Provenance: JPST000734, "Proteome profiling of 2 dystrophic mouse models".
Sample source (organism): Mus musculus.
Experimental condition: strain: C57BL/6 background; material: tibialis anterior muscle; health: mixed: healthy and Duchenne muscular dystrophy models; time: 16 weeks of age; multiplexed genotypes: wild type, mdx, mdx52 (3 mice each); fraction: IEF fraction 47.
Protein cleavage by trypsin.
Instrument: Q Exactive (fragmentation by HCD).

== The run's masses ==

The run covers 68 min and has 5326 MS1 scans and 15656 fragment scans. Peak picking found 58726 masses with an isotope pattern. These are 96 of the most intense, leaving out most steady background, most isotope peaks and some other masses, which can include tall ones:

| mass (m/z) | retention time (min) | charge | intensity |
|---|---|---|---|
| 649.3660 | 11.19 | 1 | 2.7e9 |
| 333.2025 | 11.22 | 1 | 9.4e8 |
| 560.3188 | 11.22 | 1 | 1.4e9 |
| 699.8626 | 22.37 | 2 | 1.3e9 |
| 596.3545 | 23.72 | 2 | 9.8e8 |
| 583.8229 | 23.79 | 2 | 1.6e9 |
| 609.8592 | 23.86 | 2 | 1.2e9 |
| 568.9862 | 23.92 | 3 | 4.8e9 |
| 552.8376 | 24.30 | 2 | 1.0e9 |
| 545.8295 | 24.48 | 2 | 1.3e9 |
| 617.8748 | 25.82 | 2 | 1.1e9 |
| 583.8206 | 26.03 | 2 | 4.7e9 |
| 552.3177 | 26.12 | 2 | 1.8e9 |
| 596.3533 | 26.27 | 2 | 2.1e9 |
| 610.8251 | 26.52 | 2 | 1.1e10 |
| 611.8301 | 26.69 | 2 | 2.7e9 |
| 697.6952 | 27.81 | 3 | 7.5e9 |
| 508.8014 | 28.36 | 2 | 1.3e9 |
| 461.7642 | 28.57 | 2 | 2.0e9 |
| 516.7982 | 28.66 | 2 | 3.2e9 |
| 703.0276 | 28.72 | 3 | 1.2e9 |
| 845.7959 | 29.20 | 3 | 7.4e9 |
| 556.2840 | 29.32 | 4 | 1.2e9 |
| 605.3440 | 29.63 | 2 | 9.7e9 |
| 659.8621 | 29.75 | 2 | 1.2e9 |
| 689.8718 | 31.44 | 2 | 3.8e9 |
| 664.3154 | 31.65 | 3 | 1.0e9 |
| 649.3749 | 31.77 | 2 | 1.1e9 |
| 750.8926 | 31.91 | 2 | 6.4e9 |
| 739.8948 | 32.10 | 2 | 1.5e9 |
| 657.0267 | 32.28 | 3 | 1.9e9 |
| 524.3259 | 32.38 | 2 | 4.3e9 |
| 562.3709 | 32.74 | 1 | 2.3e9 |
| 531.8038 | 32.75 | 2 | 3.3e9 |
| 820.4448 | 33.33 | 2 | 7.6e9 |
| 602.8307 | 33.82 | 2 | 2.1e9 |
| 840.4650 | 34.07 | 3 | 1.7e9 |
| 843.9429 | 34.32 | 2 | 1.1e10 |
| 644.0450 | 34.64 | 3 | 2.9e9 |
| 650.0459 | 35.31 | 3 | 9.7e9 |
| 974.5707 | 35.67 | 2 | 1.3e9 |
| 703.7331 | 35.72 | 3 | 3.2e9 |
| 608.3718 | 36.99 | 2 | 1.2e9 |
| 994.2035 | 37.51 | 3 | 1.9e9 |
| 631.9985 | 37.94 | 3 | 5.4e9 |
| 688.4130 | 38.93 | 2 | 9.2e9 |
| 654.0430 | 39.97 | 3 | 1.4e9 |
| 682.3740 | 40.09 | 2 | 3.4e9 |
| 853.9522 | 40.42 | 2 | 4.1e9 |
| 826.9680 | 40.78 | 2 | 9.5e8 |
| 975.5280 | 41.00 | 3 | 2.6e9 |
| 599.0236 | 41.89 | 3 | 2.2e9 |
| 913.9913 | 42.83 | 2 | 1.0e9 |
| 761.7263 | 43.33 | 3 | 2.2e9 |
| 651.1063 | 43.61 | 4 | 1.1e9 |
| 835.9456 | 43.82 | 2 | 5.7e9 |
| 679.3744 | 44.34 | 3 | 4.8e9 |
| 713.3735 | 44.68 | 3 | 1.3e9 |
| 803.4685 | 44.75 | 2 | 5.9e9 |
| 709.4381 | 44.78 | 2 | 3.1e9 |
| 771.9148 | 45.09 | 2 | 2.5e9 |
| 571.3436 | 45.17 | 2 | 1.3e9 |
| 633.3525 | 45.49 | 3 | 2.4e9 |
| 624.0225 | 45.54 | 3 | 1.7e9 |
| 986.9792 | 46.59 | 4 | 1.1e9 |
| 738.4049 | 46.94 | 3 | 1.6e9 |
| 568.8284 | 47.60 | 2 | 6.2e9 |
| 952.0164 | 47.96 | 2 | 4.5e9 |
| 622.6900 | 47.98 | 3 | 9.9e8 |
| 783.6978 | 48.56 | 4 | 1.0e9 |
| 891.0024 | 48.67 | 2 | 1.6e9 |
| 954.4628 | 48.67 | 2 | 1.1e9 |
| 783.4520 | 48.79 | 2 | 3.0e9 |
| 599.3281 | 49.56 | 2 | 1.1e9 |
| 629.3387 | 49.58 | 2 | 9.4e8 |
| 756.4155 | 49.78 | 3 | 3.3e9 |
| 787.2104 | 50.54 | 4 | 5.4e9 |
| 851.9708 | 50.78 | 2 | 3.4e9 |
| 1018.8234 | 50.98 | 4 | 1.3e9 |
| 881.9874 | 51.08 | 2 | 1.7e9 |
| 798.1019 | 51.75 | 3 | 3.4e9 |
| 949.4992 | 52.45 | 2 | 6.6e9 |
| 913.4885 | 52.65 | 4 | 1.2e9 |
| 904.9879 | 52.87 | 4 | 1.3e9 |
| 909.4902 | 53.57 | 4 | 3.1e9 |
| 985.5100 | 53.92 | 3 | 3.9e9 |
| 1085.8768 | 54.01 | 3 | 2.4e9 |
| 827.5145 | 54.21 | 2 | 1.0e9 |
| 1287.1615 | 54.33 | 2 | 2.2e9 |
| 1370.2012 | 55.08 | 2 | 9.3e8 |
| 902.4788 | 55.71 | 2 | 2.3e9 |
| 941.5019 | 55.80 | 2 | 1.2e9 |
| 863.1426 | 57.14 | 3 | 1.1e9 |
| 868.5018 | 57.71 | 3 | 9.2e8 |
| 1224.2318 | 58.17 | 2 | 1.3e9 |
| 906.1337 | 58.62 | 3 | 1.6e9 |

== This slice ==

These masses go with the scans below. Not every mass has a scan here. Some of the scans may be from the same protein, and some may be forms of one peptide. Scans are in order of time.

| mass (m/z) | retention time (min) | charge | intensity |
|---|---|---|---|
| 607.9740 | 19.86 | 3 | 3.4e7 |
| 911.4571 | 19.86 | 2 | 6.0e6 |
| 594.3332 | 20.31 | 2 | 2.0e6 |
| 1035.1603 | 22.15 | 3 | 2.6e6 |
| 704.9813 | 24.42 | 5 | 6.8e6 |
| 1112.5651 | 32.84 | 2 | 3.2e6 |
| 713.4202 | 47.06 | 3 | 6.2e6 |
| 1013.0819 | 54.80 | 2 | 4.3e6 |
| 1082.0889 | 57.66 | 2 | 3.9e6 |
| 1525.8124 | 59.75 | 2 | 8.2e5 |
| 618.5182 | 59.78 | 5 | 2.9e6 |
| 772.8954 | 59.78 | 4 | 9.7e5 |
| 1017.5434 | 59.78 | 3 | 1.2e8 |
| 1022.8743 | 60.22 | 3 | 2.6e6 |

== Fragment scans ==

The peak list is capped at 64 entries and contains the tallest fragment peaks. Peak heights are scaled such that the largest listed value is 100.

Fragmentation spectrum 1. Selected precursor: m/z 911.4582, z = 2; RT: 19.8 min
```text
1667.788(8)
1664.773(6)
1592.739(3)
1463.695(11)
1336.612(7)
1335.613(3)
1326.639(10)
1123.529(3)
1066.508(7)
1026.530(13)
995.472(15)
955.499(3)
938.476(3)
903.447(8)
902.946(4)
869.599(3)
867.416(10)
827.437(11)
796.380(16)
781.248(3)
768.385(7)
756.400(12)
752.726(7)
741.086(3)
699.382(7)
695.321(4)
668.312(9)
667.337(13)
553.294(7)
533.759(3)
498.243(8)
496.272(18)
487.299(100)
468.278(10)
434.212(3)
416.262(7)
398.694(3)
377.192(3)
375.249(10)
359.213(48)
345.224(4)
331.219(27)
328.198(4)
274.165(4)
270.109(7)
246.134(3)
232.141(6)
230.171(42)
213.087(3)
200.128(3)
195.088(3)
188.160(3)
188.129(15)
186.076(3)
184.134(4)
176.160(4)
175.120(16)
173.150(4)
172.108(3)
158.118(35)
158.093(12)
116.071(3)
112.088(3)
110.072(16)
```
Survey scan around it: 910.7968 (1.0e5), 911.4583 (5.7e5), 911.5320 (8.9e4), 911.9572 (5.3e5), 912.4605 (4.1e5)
Marked peaks: 175.120 [y1] | 232.141 [y2] | 345.224 [y3] | 416.262 [y4] | 487.299 [y5] | 699.382 [y7] | 756.400 [y8] | 827.437 [y9] | 955.499 [y10] | 1026.530 [y11] | 1326.639 [y14] | 1463.695 [y15] | 359.213 [b1] | 496.272 [b2] | 553.294 [b3] | 667.337 [b4] | 796.380 [b5] | 867.416 [b6] | 995.472 [b7] | 1066.508 [b8] | 533.759 [b8 2+] | 1123.529 [b9] | 1335.613 [b11] | 668.312 [b11 2+] | 158.093 [y1-NH3] | 328.198 [y3-NH3] | 938.476 [y10-NH3] | 695.321 [b12-NH3 2+] | 331.219 [a1] | 468.278 [a2] | 768.385 [a5] | 902.946 [parent-NH3 2+] | 195.088 [internal HG] | 213.087 [internal PD] | 270.109 [internal GPD] | 110.072 [imm(H)] | 112.088 [imm(R-NH3)] | 230.171 [whole tag] | 903.447 [parent-NH3 2+ iso1]
ID: (tmt)-EHGNEAQAGPDAALGR
P(correct): 0.99
Protein: 3'(2'),5'-bisphosphate nucleotidase 1 (Bpnt1, A0A1B0GRV0)

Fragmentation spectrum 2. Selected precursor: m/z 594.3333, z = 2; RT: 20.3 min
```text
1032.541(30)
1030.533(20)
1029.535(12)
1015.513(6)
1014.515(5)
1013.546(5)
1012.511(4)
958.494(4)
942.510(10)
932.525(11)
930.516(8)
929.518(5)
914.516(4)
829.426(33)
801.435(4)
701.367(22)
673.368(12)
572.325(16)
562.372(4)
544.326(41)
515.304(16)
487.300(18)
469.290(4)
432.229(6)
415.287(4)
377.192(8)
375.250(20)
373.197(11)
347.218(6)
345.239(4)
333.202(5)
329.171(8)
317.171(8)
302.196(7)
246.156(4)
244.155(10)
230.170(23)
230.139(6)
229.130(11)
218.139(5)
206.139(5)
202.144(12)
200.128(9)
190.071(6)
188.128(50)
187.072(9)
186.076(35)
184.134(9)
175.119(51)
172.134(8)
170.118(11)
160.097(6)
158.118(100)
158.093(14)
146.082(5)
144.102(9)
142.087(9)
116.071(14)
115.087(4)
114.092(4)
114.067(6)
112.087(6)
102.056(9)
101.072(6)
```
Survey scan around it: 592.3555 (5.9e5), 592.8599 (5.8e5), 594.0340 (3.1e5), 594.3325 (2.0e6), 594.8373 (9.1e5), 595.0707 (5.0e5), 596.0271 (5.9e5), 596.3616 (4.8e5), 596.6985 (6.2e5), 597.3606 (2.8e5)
Marked peaks: 175.119 [y1] | 246.156 [y2] | 487.300 [y4] | 244.155 [y4 2+] | 673.368 [y6] | 515.304 [b2] | 572.325 [b3] | 701.367 [b4] | 829.426 [b5] | 942.510 [b6] | 1013.546 [b7] | 158.093 [y1-NH3] | 229.130 [y2-NH3] | 469.290 [y4-H2O] | 544.326 [a3] | 801.435 [a5] | 914.516 [a6] | 101.072 [imm(Q)] | 102.056 [imm(E)] | 112.087 [imm(R-NH3)] | 230.170 [whole tag]
ID: (tmt)-GK(succ)GEQIAR
P(correct): 0.90
Protein: Ras-related protein Rab-10 (Rab10, P61027)

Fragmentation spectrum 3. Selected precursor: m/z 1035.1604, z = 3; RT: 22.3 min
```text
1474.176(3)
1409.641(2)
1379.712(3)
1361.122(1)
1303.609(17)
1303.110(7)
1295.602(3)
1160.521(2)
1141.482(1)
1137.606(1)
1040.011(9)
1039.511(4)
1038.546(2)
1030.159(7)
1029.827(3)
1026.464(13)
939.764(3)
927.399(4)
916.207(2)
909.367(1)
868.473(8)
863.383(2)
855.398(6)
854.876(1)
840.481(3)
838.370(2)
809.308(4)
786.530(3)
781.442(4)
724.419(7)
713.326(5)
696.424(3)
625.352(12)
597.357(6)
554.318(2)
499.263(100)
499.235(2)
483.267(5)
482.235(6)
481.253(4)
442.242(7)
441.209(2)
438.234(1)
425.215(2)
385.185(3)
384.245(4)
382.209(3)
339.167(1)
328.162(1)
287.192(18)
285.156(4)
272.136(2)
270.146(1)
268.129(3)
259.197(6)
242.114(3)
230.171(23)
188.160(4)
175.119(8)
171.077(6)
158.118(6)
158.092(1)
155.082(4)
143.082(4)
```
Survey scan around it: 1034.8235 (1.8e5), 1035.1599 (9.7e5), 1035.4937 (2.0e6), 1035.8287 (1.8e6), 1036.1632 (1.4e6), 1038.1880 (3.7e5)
Marked peaks: 175.119 [y1] | 442.242 [y4] | 499.263 [y5] | 855.398 [y9] | 1026.464 [y11] | 1141.482 [y12] | 713.326 [y15 2+] | 939.764 [y31 3+] | 287.192 [b1] | 384.245 [b2] | 554.318 [b4] | 625.352 [b5] | 724.419 [b6] | 781.442 [b7] | 868.473 [b8] | 1038.546 [b10] | 1137.606 [b11] | 1379.712 [b14] | 1039.511 [b21 2+] | 1303.110 [b27 2+] | 158.092 [y1-NH3] | 328.162 [y3-NH3] | 425.215 [y4-NH3] | 482.235 [y5-NH3] | 838.370 [y9-NH3] | 259.197 [a1] | 597.357 [a5] | 696.424 [a6] | 840.481 [a8] | 143.082 [internal P(ox)G-CO] | 155.082 [internal PG] | 171.077 [internal P(ox)G] | 242.114 [internal P(ox)GA] | 268.129 [internal PP(ox)G] | 270.146 [internal P(ox)GV] | 272.136 [internal RD] | 285.156 [internal GAVG] | 339.167 [internal PP(ox)GA] | 438.234 [internal PP(ox)GAV] | 441.209 [internal P(ox)GVNG] | 230.171 [whole tag] | 1040.011 [b21 2+ iso1] | 1303.609 [b27 2+ iso1]
ID: (tmt)-GPP(ox)GAVGSP(ox)GVNGAP(ox)GEAGRDGNPGSDGPP(ox)GR
P(correct): 0.70
Runners-up: another sequence or form, 0.30
Protein: Collagen alpha-2(I) chain (Col1a2, Q01149), if the peptide is right

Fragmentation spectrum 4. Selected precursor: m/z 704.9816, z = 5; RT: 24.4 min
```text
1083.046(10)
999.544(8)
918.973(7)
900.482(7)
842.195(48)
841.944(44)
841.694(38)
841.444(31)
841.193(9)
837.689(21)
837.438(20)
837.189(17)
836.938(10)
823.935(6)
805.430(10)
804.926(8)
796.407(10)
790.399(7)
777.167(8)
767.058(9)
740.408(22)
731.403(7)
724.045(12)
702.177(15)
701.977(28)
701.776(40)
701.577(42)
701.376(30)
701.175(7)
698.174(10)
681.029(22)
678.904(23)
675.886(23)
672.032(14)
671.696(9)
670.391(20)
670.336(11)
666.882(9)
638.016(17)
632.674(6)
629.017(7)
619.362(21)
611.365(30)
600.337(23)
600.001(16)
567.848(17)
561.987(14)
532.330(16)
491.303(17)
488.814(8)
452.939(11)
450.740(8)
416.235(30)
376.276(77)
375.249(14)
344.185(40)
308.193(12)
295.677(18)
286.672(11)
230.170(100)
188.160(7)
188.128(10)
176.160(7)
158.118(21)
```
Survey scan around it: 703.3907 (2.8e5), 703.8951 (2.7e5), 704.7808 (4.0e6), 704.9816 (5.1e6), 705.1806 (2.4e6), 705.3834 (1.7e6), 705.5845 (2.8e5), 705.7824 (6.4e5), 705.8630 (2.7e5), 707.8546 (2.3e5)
Marked peaks: 376.276 [y1] | 491.303 [y2] | 619.362 [y3] | 488.814 [y4 2+] | 532.330 [y5 2+] | 567.848 [y6 2+] | 611.365 [y7 2+] | 675.886 [y8 2+] | 740.408 [y9 2+] | 804.926 [y10 2+] | 918.973 [y12 2+] | 416.235 [b2] | 286.672 [b3 2+] | 344.185 [b4 2+] | 900.482 [b7] | 450.740 [b7 2+] | 999.544 [b8] | 678.904 [b9 2+] | 452.939 [b9 3+] | 561.987 [b12 3+] | 600.001 [b13 3+] | 638.016 [b14 3+] | 681.029 [b15 3+] | 724.045 [b16 3+] | 767.058 [b17 3+] | 666.882 [y8-H2O 2+] | 731.403 [y9-H2O 2+] | 670.336 [b4-NH3] | 670.391 [b9-NH3 2+] | 701.175 [parent-H2O 5+] | 701.376 [parent-NH3 5+] | 230.170 [whole tag] | 600.337 [b13 3+ iso1] | 701.577 [parent-NH3 5+ iso1] | 701.776 [parent-NH3 5+ iso2] | 701.977 [parent-NH3 5+ iso3] | 805.430 [y10 2+ iso1]
ID: (tmt)-ADRDAAAVK(tmt)PTENNEEESASK(tmt)QDK(tmt) as its M+1 isotope
P(correct): 0.98
Protein: Eukaryotic translation initiation factor 5B (Eif5b, Q05D44)

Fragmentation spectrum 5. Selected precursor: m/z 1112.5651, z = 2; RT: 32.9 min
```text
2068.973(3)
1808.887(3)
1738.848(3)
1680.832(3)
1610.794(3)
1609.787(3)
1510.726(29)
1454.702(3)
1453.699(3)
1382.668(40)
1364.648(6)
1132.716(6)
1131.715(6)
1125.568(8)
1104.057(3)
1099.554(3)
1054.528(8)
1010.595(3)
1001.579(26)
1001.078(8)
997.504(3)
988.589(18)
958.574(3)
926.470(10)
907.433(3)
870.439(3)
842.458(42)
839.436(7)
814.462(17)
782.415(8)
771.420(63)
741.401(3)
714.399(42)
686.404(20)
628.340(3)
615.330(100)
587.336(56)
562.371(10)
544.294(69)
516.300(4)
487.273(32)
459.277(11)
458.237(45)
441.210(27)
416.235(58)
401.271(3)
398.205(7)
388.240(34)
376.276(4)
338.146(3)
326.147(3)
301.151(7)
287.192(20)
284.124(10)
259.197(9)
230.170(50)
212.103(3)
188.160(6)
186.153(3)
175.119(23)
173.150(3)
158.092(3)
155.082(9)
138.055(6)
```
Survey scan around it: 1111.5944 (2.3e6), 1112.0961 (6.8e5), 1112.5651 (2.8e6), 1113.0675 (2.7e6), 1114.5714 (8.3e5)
Marked peaks: 175.119 [y1] | 458.237 [y4] | 628.340 [y6] | 782.415 [y8] | 839.436 [y9] | 926.470 [y10] | 997.504 [y11] | 1054.528 [y12] | 1125.568 [y13] | 1382.668 [y16] | 1453.699 [y17] | 1510.726 [y18] | 1609.787 [y19] | 1680.832 [y20] | 1808.887 [y22] | 287.192 [b1] | 416.235 [b2] | 487.273 [b3] | 544.294 [b4] | 615.330 [b5] | 714.399 [b6] | 771.420 [b7] | 842.458 [b8] | 1099.554 [b11] | 158.092 [y1-NH3] | 441.210 [y4-NH3] | 1364.648 [y16-H2O] | 259.197 [a1] | 388.240 [a2] | 459.277 [a3] | 516.300 [a4] | 587.336 [a5] | 686.404 [a6] | 814.462 [a8] | 1104.057 [parent-NH3 2+] | 155.082 [internal GP] | 212.103 [internal GPG] | 284.124 [internal PGE] | 230.170 [whole tag] | 1454.702 [y17 iso1] | 1610.794 [y19 iso1]
ID: (tmt)-GEAGAVGAP(ox)GSAGASGPGGLPGER
P(correct): 0.70
Runners-up: another sequence or form, 0.30
Protein: Collagen alpha-2(I) chain (Col1a2, Q01149), if the peptide is right

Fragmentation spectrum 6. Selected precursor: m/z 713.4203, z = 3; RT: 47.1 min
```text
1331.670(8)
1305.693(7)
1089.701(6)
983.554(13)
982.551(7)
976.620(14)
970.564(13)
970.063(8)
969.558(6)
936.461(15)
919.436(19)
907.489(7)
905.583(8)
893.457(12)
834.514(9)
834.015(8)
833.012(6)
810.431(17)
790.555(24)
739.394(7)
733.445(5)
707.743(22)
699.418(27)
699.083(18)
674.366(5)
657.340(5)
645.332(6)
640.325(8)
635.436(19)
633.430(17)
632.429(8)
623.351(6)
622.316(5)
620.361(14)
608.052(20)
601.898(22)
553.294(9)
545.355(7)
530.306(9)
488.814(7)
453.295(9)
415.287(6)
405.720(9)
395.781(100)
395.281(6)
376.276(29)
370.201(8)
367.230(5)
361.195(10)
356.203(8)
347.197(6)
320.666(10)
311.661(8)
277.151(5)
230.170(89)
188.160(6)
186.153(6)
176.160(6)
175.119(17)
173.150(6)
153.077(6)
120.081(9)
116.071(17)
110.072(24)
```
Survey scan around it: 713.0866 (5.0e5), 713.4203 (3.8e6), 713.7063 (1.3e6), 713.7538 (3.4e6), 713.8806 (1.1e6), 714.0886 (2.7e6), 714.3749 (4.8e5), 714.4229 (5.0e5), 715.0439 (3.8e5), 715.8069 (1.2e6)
Marked peaks: no ion series assigned
ID: none found

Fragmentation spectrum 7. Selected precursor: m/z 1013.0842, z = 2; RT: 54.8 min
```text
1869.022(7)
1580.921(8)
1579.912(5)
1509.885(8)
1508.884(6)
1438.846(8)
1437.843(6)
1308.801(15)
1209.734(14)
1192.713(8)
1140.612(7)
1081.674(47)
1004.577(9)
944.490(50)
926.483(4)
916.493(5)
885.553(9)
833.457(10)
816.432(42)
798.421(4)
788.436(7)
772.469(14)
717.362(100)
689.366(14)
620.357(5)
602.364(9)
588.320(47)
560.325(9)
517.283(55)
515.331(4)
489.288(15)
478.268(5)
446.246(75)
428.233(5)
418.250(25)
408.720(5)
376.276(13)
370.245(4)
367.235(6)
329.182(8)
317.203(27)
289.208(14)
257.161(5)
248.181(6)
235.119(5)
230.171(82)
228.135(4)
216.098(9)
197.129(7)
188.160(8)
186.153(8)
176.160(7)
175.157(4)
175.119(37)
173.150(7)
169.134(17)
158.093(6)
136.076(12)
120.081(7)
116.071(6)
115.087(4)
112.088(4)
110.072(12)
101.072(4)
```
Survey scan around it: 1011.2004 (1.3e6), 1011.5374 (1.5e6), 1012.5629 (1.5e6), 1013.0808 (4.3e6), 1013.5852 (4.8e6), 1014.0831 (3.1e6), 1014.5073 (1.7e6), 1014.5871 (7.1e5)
Marked peaks: 175.119 [y1] | 515.331 [y4] | 602.364 [y5] | 772.469 [y7] | 885.553 [y8] | 1081.674 [y10] | 1209.734 [y11] | 1308.801 [y12] | 1437.843 [y13] | 1508.884 [y14] | 1579.912 [y15] | 317.203 [b1] | 446.246 [b2] | 517.283 [b3] | 588.320 [b4] | 717.362 [b5] | 816.432 [b6] | 944.490 [b7] | 1140.612 [b9] | 158.093 [y1-NH3] | 257.161 [y2-NH3] | 370.245 [y3-NH3] | 1192.713 [y11-NH3] | 428.233 [b2-H2O] | 798.421 [b6-H2O] | 926.483 [b7-H2O] | 289.208 [a1] | 418.250 [a2] | 489.288 [a3] | 560.325 [a4] | 689.366 [a5] | 788.436 [a6] | 916.493 [a7] | 1004.577 [parent-NH3 2+] | 169.134 [internal PV-CO] | 197.129 [internal PV] | 216.098 [internal SQ] | 228.135 [internal VQ] | 329.182 [internal ISQ] | 367.235 [internal PVIG] | 101.072 [imm(Q)] | 112.088 [imm(R-NH3)] | 230.171 [whole tag] | 1438.846 [y13 iso1] | 1509.885 [y14 iso1] | 1580.921 [y15 iso1]
ID: (tmt)-SEAAEVQPVIGISQLVR
P(correct): 0.99
Protein: Phosphoinositide-3-kinase-interacting protein 1 (Pik3ip1, Q7TMJ8)

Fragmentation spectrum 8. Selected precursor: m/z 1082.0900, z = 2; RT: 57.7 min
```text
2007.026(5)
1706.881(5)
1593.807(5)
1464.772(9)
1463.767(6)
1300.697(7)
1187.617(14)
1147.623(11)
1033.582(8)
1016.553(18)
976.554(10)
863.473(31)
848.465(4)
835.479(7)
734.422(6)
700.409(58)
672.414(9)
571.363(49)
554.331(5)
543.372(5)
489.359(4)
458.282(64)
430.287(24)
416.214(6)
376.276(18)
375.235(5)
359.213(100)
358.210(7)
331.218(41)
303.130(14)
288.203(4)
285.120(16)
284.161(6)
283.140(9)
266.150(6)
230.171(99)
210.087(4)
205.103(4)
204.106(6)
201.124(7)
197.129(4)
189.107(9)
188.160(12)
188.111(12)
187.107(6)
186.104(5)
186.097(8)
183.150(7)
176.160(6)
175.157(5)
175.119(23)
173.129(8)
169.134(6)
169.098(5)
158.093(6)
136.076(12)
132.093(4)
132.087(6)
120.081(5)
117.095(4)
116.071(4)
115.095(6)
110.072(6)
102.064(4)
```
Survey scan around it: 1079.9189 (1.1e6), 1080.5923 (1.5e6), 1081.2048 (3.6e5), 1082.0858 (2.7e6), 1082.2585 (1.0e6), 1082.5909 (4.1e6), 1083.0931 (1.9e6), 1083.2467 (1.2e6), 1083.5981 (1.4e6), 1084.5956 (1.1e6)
Marked peaks: 175.119 [y1] | 288.203 [y2] | 375.235 [y3] | 734.422 [y6] | 848.465 [y7] | 1016.553 [y9] | 1187.617 [y11] | 1300.697 [y12] | 1463.767 [y13] | 359.213 [b1] | 458.282 [b2] | 571.363 [b3] | 700.409 [b4] | 863.473 [b5] | 976.554 [b6] | 1033.582 [b7] | 1147.623 [b8] | 158.093 [y1-NH3] | 358.210 [y3-NH3] | 554.331 [y5-NH3] | 331.218 [a1] | 430.287 [a2] | 543.372 [a3] | 672.414 [a4] | 835.479 [a5] | 169.098 [internal PA] | 169.134 [internal PV-CO] | 173.129 [internal SI-CO] | 187.107 [internal VS] | 197.129 [internal PV] | 201.124 [internal SI] | 266.150 [internal PVS-H2O] | 283.140 [internal NPA] | 284.161 [internal PVS] | 136.076 [imm(Y)] | 230.171 [whole tag] | 1464.772 [y13 iso1]
ID: (tmt)-EVLEYLGNPANYPVSIR
P(correct): 0.99
Protein: Trafficking protein particle complex subunit 4 (Trappc4, Q9ES56)

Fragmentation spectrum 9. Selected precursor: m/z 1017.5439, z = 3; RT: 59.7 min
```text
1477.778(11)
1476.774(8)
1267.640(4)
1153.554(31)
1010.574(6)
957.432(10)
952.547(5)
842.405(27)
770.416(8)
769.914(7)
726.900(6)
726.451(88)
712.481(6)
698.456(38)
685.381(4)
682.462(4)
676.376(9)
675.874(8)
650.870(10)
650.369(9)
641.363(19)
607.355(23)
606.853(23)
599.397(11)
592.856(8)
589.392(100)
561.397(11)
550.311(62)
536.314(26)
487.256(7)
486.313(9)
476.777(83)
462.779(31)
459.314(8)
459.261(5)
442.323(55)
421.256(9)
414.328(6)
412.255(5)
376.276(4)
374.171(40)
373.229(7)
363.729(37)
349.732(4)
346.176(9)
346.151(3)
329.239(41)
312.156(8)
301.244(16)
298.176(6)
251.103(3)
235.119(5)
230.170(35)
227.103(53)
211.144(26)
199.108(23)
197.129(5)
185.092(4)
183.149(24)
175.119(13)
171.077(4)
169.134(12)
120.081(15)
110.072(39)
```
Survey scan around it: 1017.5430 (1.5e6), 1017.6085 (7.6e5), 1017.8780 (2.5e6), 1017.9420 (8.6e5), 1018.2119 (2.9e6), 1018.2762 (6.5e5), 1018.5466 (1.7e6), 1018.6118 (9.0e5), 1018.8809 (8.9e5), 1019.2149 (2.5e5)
Marked peaks: 175.119 [y1] | 421.256 [y3] | 842.405 [y6] | 957.432 [y7] | 1153.554 [y9] | 1476.774 [y12] | 329.239 [b1] | 442.323 [b2] | 589.392 [b3] | 726.451 [b4] | 363.729 [b4 2+] | 412.255 [b5 2+] | 952.547 [b6] | 476.777 [b6 2+] | 550.311 [b7 2+] | 606.853 [b8 2+] | 650.369 [b9 2+] | 641.363 [b9-H2O 2+] | 301.244 [a1] | 414.328 [a2] | 561.397 [a3] | 698.456 [a4] | 169.134 [internal PV-CO] | 183.149 [internal PL-CO] | 185.092 [internal SP] | 197.129 [internal PV] | 199.108 [internal PE-CO] | 211.144 [internal PL] | 227.103 [internal PE] | 235.119 [internal HP] | 298.176 [internal SPL] | 312.156 [internal PVD] | 374.171 [internal PEF] | 487.256 [internal PEFL] | 110.072 [imm(H)] | 120.081 [imm(F)] | 230.170 [whole tag] | 607.355 [b8 2+ iso1] | 650.870 [b9 2+ iso1] | 1477.778 [y12 iso1]
ID: (tmt)-VIFHPEFLSSTSPLLPVDYEEFVR
P(correct): 0.99
Protein: Glycogen [starch] synthase, muscle (Gys1, Q9Z1E4)

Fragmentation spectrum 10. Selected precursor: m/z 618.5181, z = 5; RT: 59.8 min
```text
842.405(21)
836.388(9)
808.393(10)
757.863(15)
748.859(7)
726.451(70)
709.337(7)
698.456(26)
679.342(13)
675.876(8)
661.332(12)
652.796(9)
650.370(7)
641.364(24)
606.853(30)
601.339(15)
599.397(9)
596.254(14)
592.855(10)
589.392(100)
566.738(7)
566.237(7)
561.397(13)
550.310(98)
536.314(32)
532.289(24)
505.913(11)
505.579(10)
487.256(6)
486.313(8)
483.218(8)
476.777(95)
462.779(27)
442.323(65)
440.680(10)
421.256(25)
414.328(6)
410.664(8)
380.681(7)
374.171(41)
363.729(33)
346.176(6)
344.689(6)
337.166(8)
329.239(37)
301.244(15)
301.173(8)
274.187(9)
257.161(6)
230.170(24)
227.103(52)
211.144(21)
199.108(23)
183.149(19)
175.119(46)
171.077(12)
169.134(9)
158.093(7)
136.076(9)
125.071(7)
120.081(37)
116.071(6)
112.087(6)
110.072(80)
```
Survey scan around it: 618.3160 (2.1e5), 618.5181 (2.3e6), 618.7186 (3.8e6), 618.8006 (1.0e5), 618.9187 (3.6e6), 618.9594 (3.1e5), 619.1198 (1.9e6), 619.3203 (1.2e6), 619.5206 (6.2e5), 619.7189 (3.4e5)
Compared with scan 9, this peptide measures about 37.94 Da heavier. Shared peaks include scan 9's b4 2+, b6 2+, b7 2+, b8 2+, b9 2+, y1, y3 and y6.
Marked peaks: 175.119 [y1] | 274.187 [y2] | 421.256 [y3] | 679.342 [y5] | 842.405 [y6] | 596.254 [y9 2+] | 652.796 [y10 2+] | 709.337 [y11 2+] | 757.863 [y12 2+] | 329.239 [b1] | 442.323 [b2] | 589.392 [b3] | 726.451 [b4] | 363.729 [b4 2+] | 476.777 [b6 2+] | 550.310 [b7 2+] | 606.853 [b8 2+] | 650.370 [b9 2+] | 158.093 [y1-NH3] | 257.161 [y2-NH3] | 532.289 [y4-H2O] | 661.332 [y5-H2O] | 748.859 [y12-H2O 2+] | 641.364 [b9-H2O 2+] | 301.244 [a1] | 414.328 [a2] | 561.397 [a3] | 698.456 [a4] | 183.149 [internal PL-CO] | 199.108 [internal PE-CO] | 211.144 [internal PL] | 227.103 [internal PE] | 374.171 [internal PEF] | 487.256 [internal PEFL] | 110.072 [imm(H)] | 112.087 [imm(R-NH3)] | 120.081 [imm(F)] | 136.076 [imm(Y)] | 230.170 [whole tag]
ID: (tmt)-VIFHPEFLSSTSPLLPVDYEEFVR + a calcium ion in place of two protons (+37.947 Da) (site open)
P(correct): 0.90
Protein: Glycogen [starch] synthase, muscle (Gys1, Q9Z1E4)

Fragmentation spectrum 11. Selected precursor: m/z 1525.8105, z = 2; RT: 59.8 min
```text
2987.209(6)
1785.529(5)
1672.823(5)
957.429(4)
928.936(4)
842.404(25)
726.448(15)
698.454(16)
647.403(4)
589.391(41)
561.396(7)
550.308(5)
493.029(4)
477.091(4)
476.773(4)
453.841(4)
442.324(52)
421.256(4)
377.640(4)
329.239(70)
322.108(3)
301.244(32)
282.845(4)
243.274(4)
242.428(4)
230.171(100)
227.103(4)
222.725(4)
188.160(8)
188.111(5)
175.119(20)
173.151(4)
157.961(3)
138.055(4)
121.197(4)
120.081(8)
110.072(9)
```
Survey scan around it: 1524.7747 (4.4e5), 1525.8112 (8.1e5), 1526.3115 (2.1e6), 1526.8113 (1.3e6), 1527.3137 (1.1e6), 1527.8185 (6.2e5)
Same neutral mass as scan 9, at another charge and at about the same time. Shared peaks include scan 9's b1, b2, b3, b4, y1, y3, y6 and y7.
Marked peaks: 175.119 [y1] | 421.256 [y3] | 842.404 [y6] | 957.429 [y7] | 329.239 [b1] | 442.324 [b2] | 589.391 [b3] | 726.448 [b4] | 301.244 [a1] | 561.396 [a3] | 698.454 [a4] | 227.103 [internal PE] | 110.072 [imm(H)] | 120.081 [imm(F)] | 230.171 [whole tag]
ID: (tmt)-VIFHPEFLSSTSPLLPVDYEEFVR
P(correct): 0.90
Protein: Glycogen [starch] synthase, muscle (Gys1, Q9Z1E4)

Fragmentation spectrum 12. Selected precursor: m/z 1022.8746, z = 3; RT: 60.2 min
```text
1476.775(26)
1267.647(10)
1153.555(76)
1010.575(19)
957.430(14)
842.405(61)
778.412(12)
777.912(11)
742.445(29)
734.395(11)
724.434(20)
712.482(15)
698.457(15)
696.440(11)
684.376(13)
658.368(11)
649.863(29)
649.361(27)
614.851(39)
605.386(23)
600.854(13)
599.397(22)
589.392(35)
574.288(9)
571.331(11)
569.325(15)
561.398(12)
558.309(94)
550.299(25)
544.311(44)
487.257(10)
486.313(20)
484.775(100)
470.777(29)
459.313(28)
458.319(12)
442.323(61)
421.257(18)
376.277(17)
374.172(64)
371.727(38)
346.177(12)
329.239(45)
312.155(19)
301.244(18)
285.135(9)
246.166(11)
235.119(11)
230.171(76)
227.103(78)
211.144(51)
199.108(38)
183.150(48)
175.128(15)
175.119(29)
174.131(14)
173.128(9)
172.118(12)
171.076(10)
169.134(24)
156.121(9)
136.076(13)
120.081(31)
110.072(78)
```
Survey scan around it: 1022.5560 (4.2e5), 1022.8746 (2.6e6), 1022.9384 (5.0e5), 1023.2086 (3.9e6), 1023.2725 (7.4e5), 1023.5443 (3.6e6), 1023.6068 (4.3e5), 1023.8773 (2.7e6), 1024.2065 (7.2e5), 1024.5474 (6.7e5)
Against scan 9, this peptide measures about 15.99 Da heavier. The peaks in common include that scan's b2, b3, y1, y3, y6, y7, y9 and y12. Shifted by that mass, divided by the ion's charge: scan 9's b4 to 742.445, b4 2+ to 371.727, b6 2+ to 484.775, b7 2+ to 558.309, b8 2+ to 614.851.
Marked peaks: 175.119 [y1] | 421.257 [y3] | 550.299 [y4] | 842.405 [y6] | 957.430 [y7] | 1153.555 [y9] | 1476.775 [y12] | 329.239 [b1] | 442.323 [b2] | 589.392 [b3] | 742.445 [b4] | 371.727 [b4 2+] | 484.775 [b6 2+] | 558.309 [b7 2+] | 614.851 [b8 2+] | 658.368 [b9 2+] | 724.434 [b4-H2O] | 649.361 [b9-H2O 2+] | 301.244 [a1] | 561.398 [a3] | 183.150 [internal PL-CO] | 199.108 [internal PE-CO] | 211.144 [internal PL] | 227.103 [internal PE] | 312.155 [internal PVD] | 374.172 [internal PEF] | 487.257 [internal PEFL] | 574.288 [internal PEFLS] | 110.072 [imm(H)] | 120.081 [imm(F)] | 136.076 [imm(Y)] | 230.171 [whole tag] | 649.863 [b9-H2O 2+ iso1]
ID: (tmt)-VIFH(ox)PEFLSSTSPLLPVDYEEFVR
P(correct): 0.75
Runners-up: another sequence or form, 0.25
Protein: Glycogen [starch] synthase, muscle (Gys1, Q9Z1E4), if the peptide is right

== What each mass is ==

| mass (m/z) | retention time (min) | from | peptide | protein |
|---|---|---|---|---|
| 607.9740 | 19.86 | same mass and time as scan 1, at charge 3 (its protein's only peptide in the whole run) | (tmt)-EHGNEAQAGPDAALGR | Bpnt1 (rests on one peptide) |
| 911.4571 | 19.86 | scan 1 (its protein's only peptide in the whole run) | (tmt)-EHGNEAQAGPDAALGR | Bpnt1 (rests on one peptide) |
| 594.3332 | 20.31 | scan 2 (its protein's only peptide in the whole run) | (tmt)-GK(succ)GEQIAR | Rab10 (rests on one peptide) |
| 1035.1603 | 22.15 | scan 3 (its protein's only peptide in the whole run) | (tmt)-GPP(ox)GAVGSP(ox)GVNGAP(ox)GEAGRDGNPGSDGPP(ox)GR (uncertain) | Col1a2, if the peptide is right (rests on one peptide) |
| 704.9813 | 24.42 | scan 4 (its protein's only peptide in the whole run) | (tmt)-ADRDAAAVK(tmt)PTENNEEESASK(tmt)QDK(tmt) as its M+1 isotope | Eif5b (rests on one peptide) |
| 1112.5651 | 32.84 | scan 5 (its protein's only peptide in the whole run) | (tmt)-GEAGAVGAP(ox)GSAGASGPGGLPGER (uncertain) | Col1a2, if the peptide is right (rests on one peptide) |
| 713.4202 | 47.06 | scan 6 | unknown | - |
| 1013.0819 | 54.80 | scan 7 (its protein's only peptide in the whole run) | (tmt)-SEAAEVQPVIGISQLVR | Pik3ip1 (rests on one peptide) |
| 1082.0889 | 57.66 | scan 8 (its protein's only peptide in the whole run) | (tmt)-EVLEYLGNPANYPVSIR | Trappc4 (rests on one peptide) |
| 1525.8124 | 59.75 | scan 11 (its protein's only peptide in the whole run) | (tmt)-VIFHPEFLSSTSPLLPVDYEEFVR | Gys1 (rests on one peptide) |
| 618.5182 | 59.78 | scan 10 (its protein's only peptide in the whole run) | (tmt)-VIFHPEFLSSTSPLLPVDYEEFVR with a calcium ion in place of two protons (+37.947 Da) (unlocalised) | Gys1 (rests on one peptide) |
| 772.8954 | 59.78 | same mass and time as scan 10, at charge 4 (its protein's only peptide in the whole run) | (tmt)-VIFHPEFLSSTSPLLPVDYEEFVR with a calcium ion in place of two protons (+37.947 Da) (unlocalised) | Gys1 (rests on one peptide) |
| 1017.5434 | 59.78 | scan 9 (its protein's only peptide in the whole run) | (tmt)-VIFHPEFLSSTSPLLPVDYEEFVR | Gys1 (rests on one peptide) |
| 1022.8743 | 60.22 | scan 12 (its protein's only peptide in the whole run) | (tmt)-VIFH(ox)PEFLSSTSPLLPVDYEEFVR (uncertain) | Gys1, if the peptide is right (rests on one peptide) |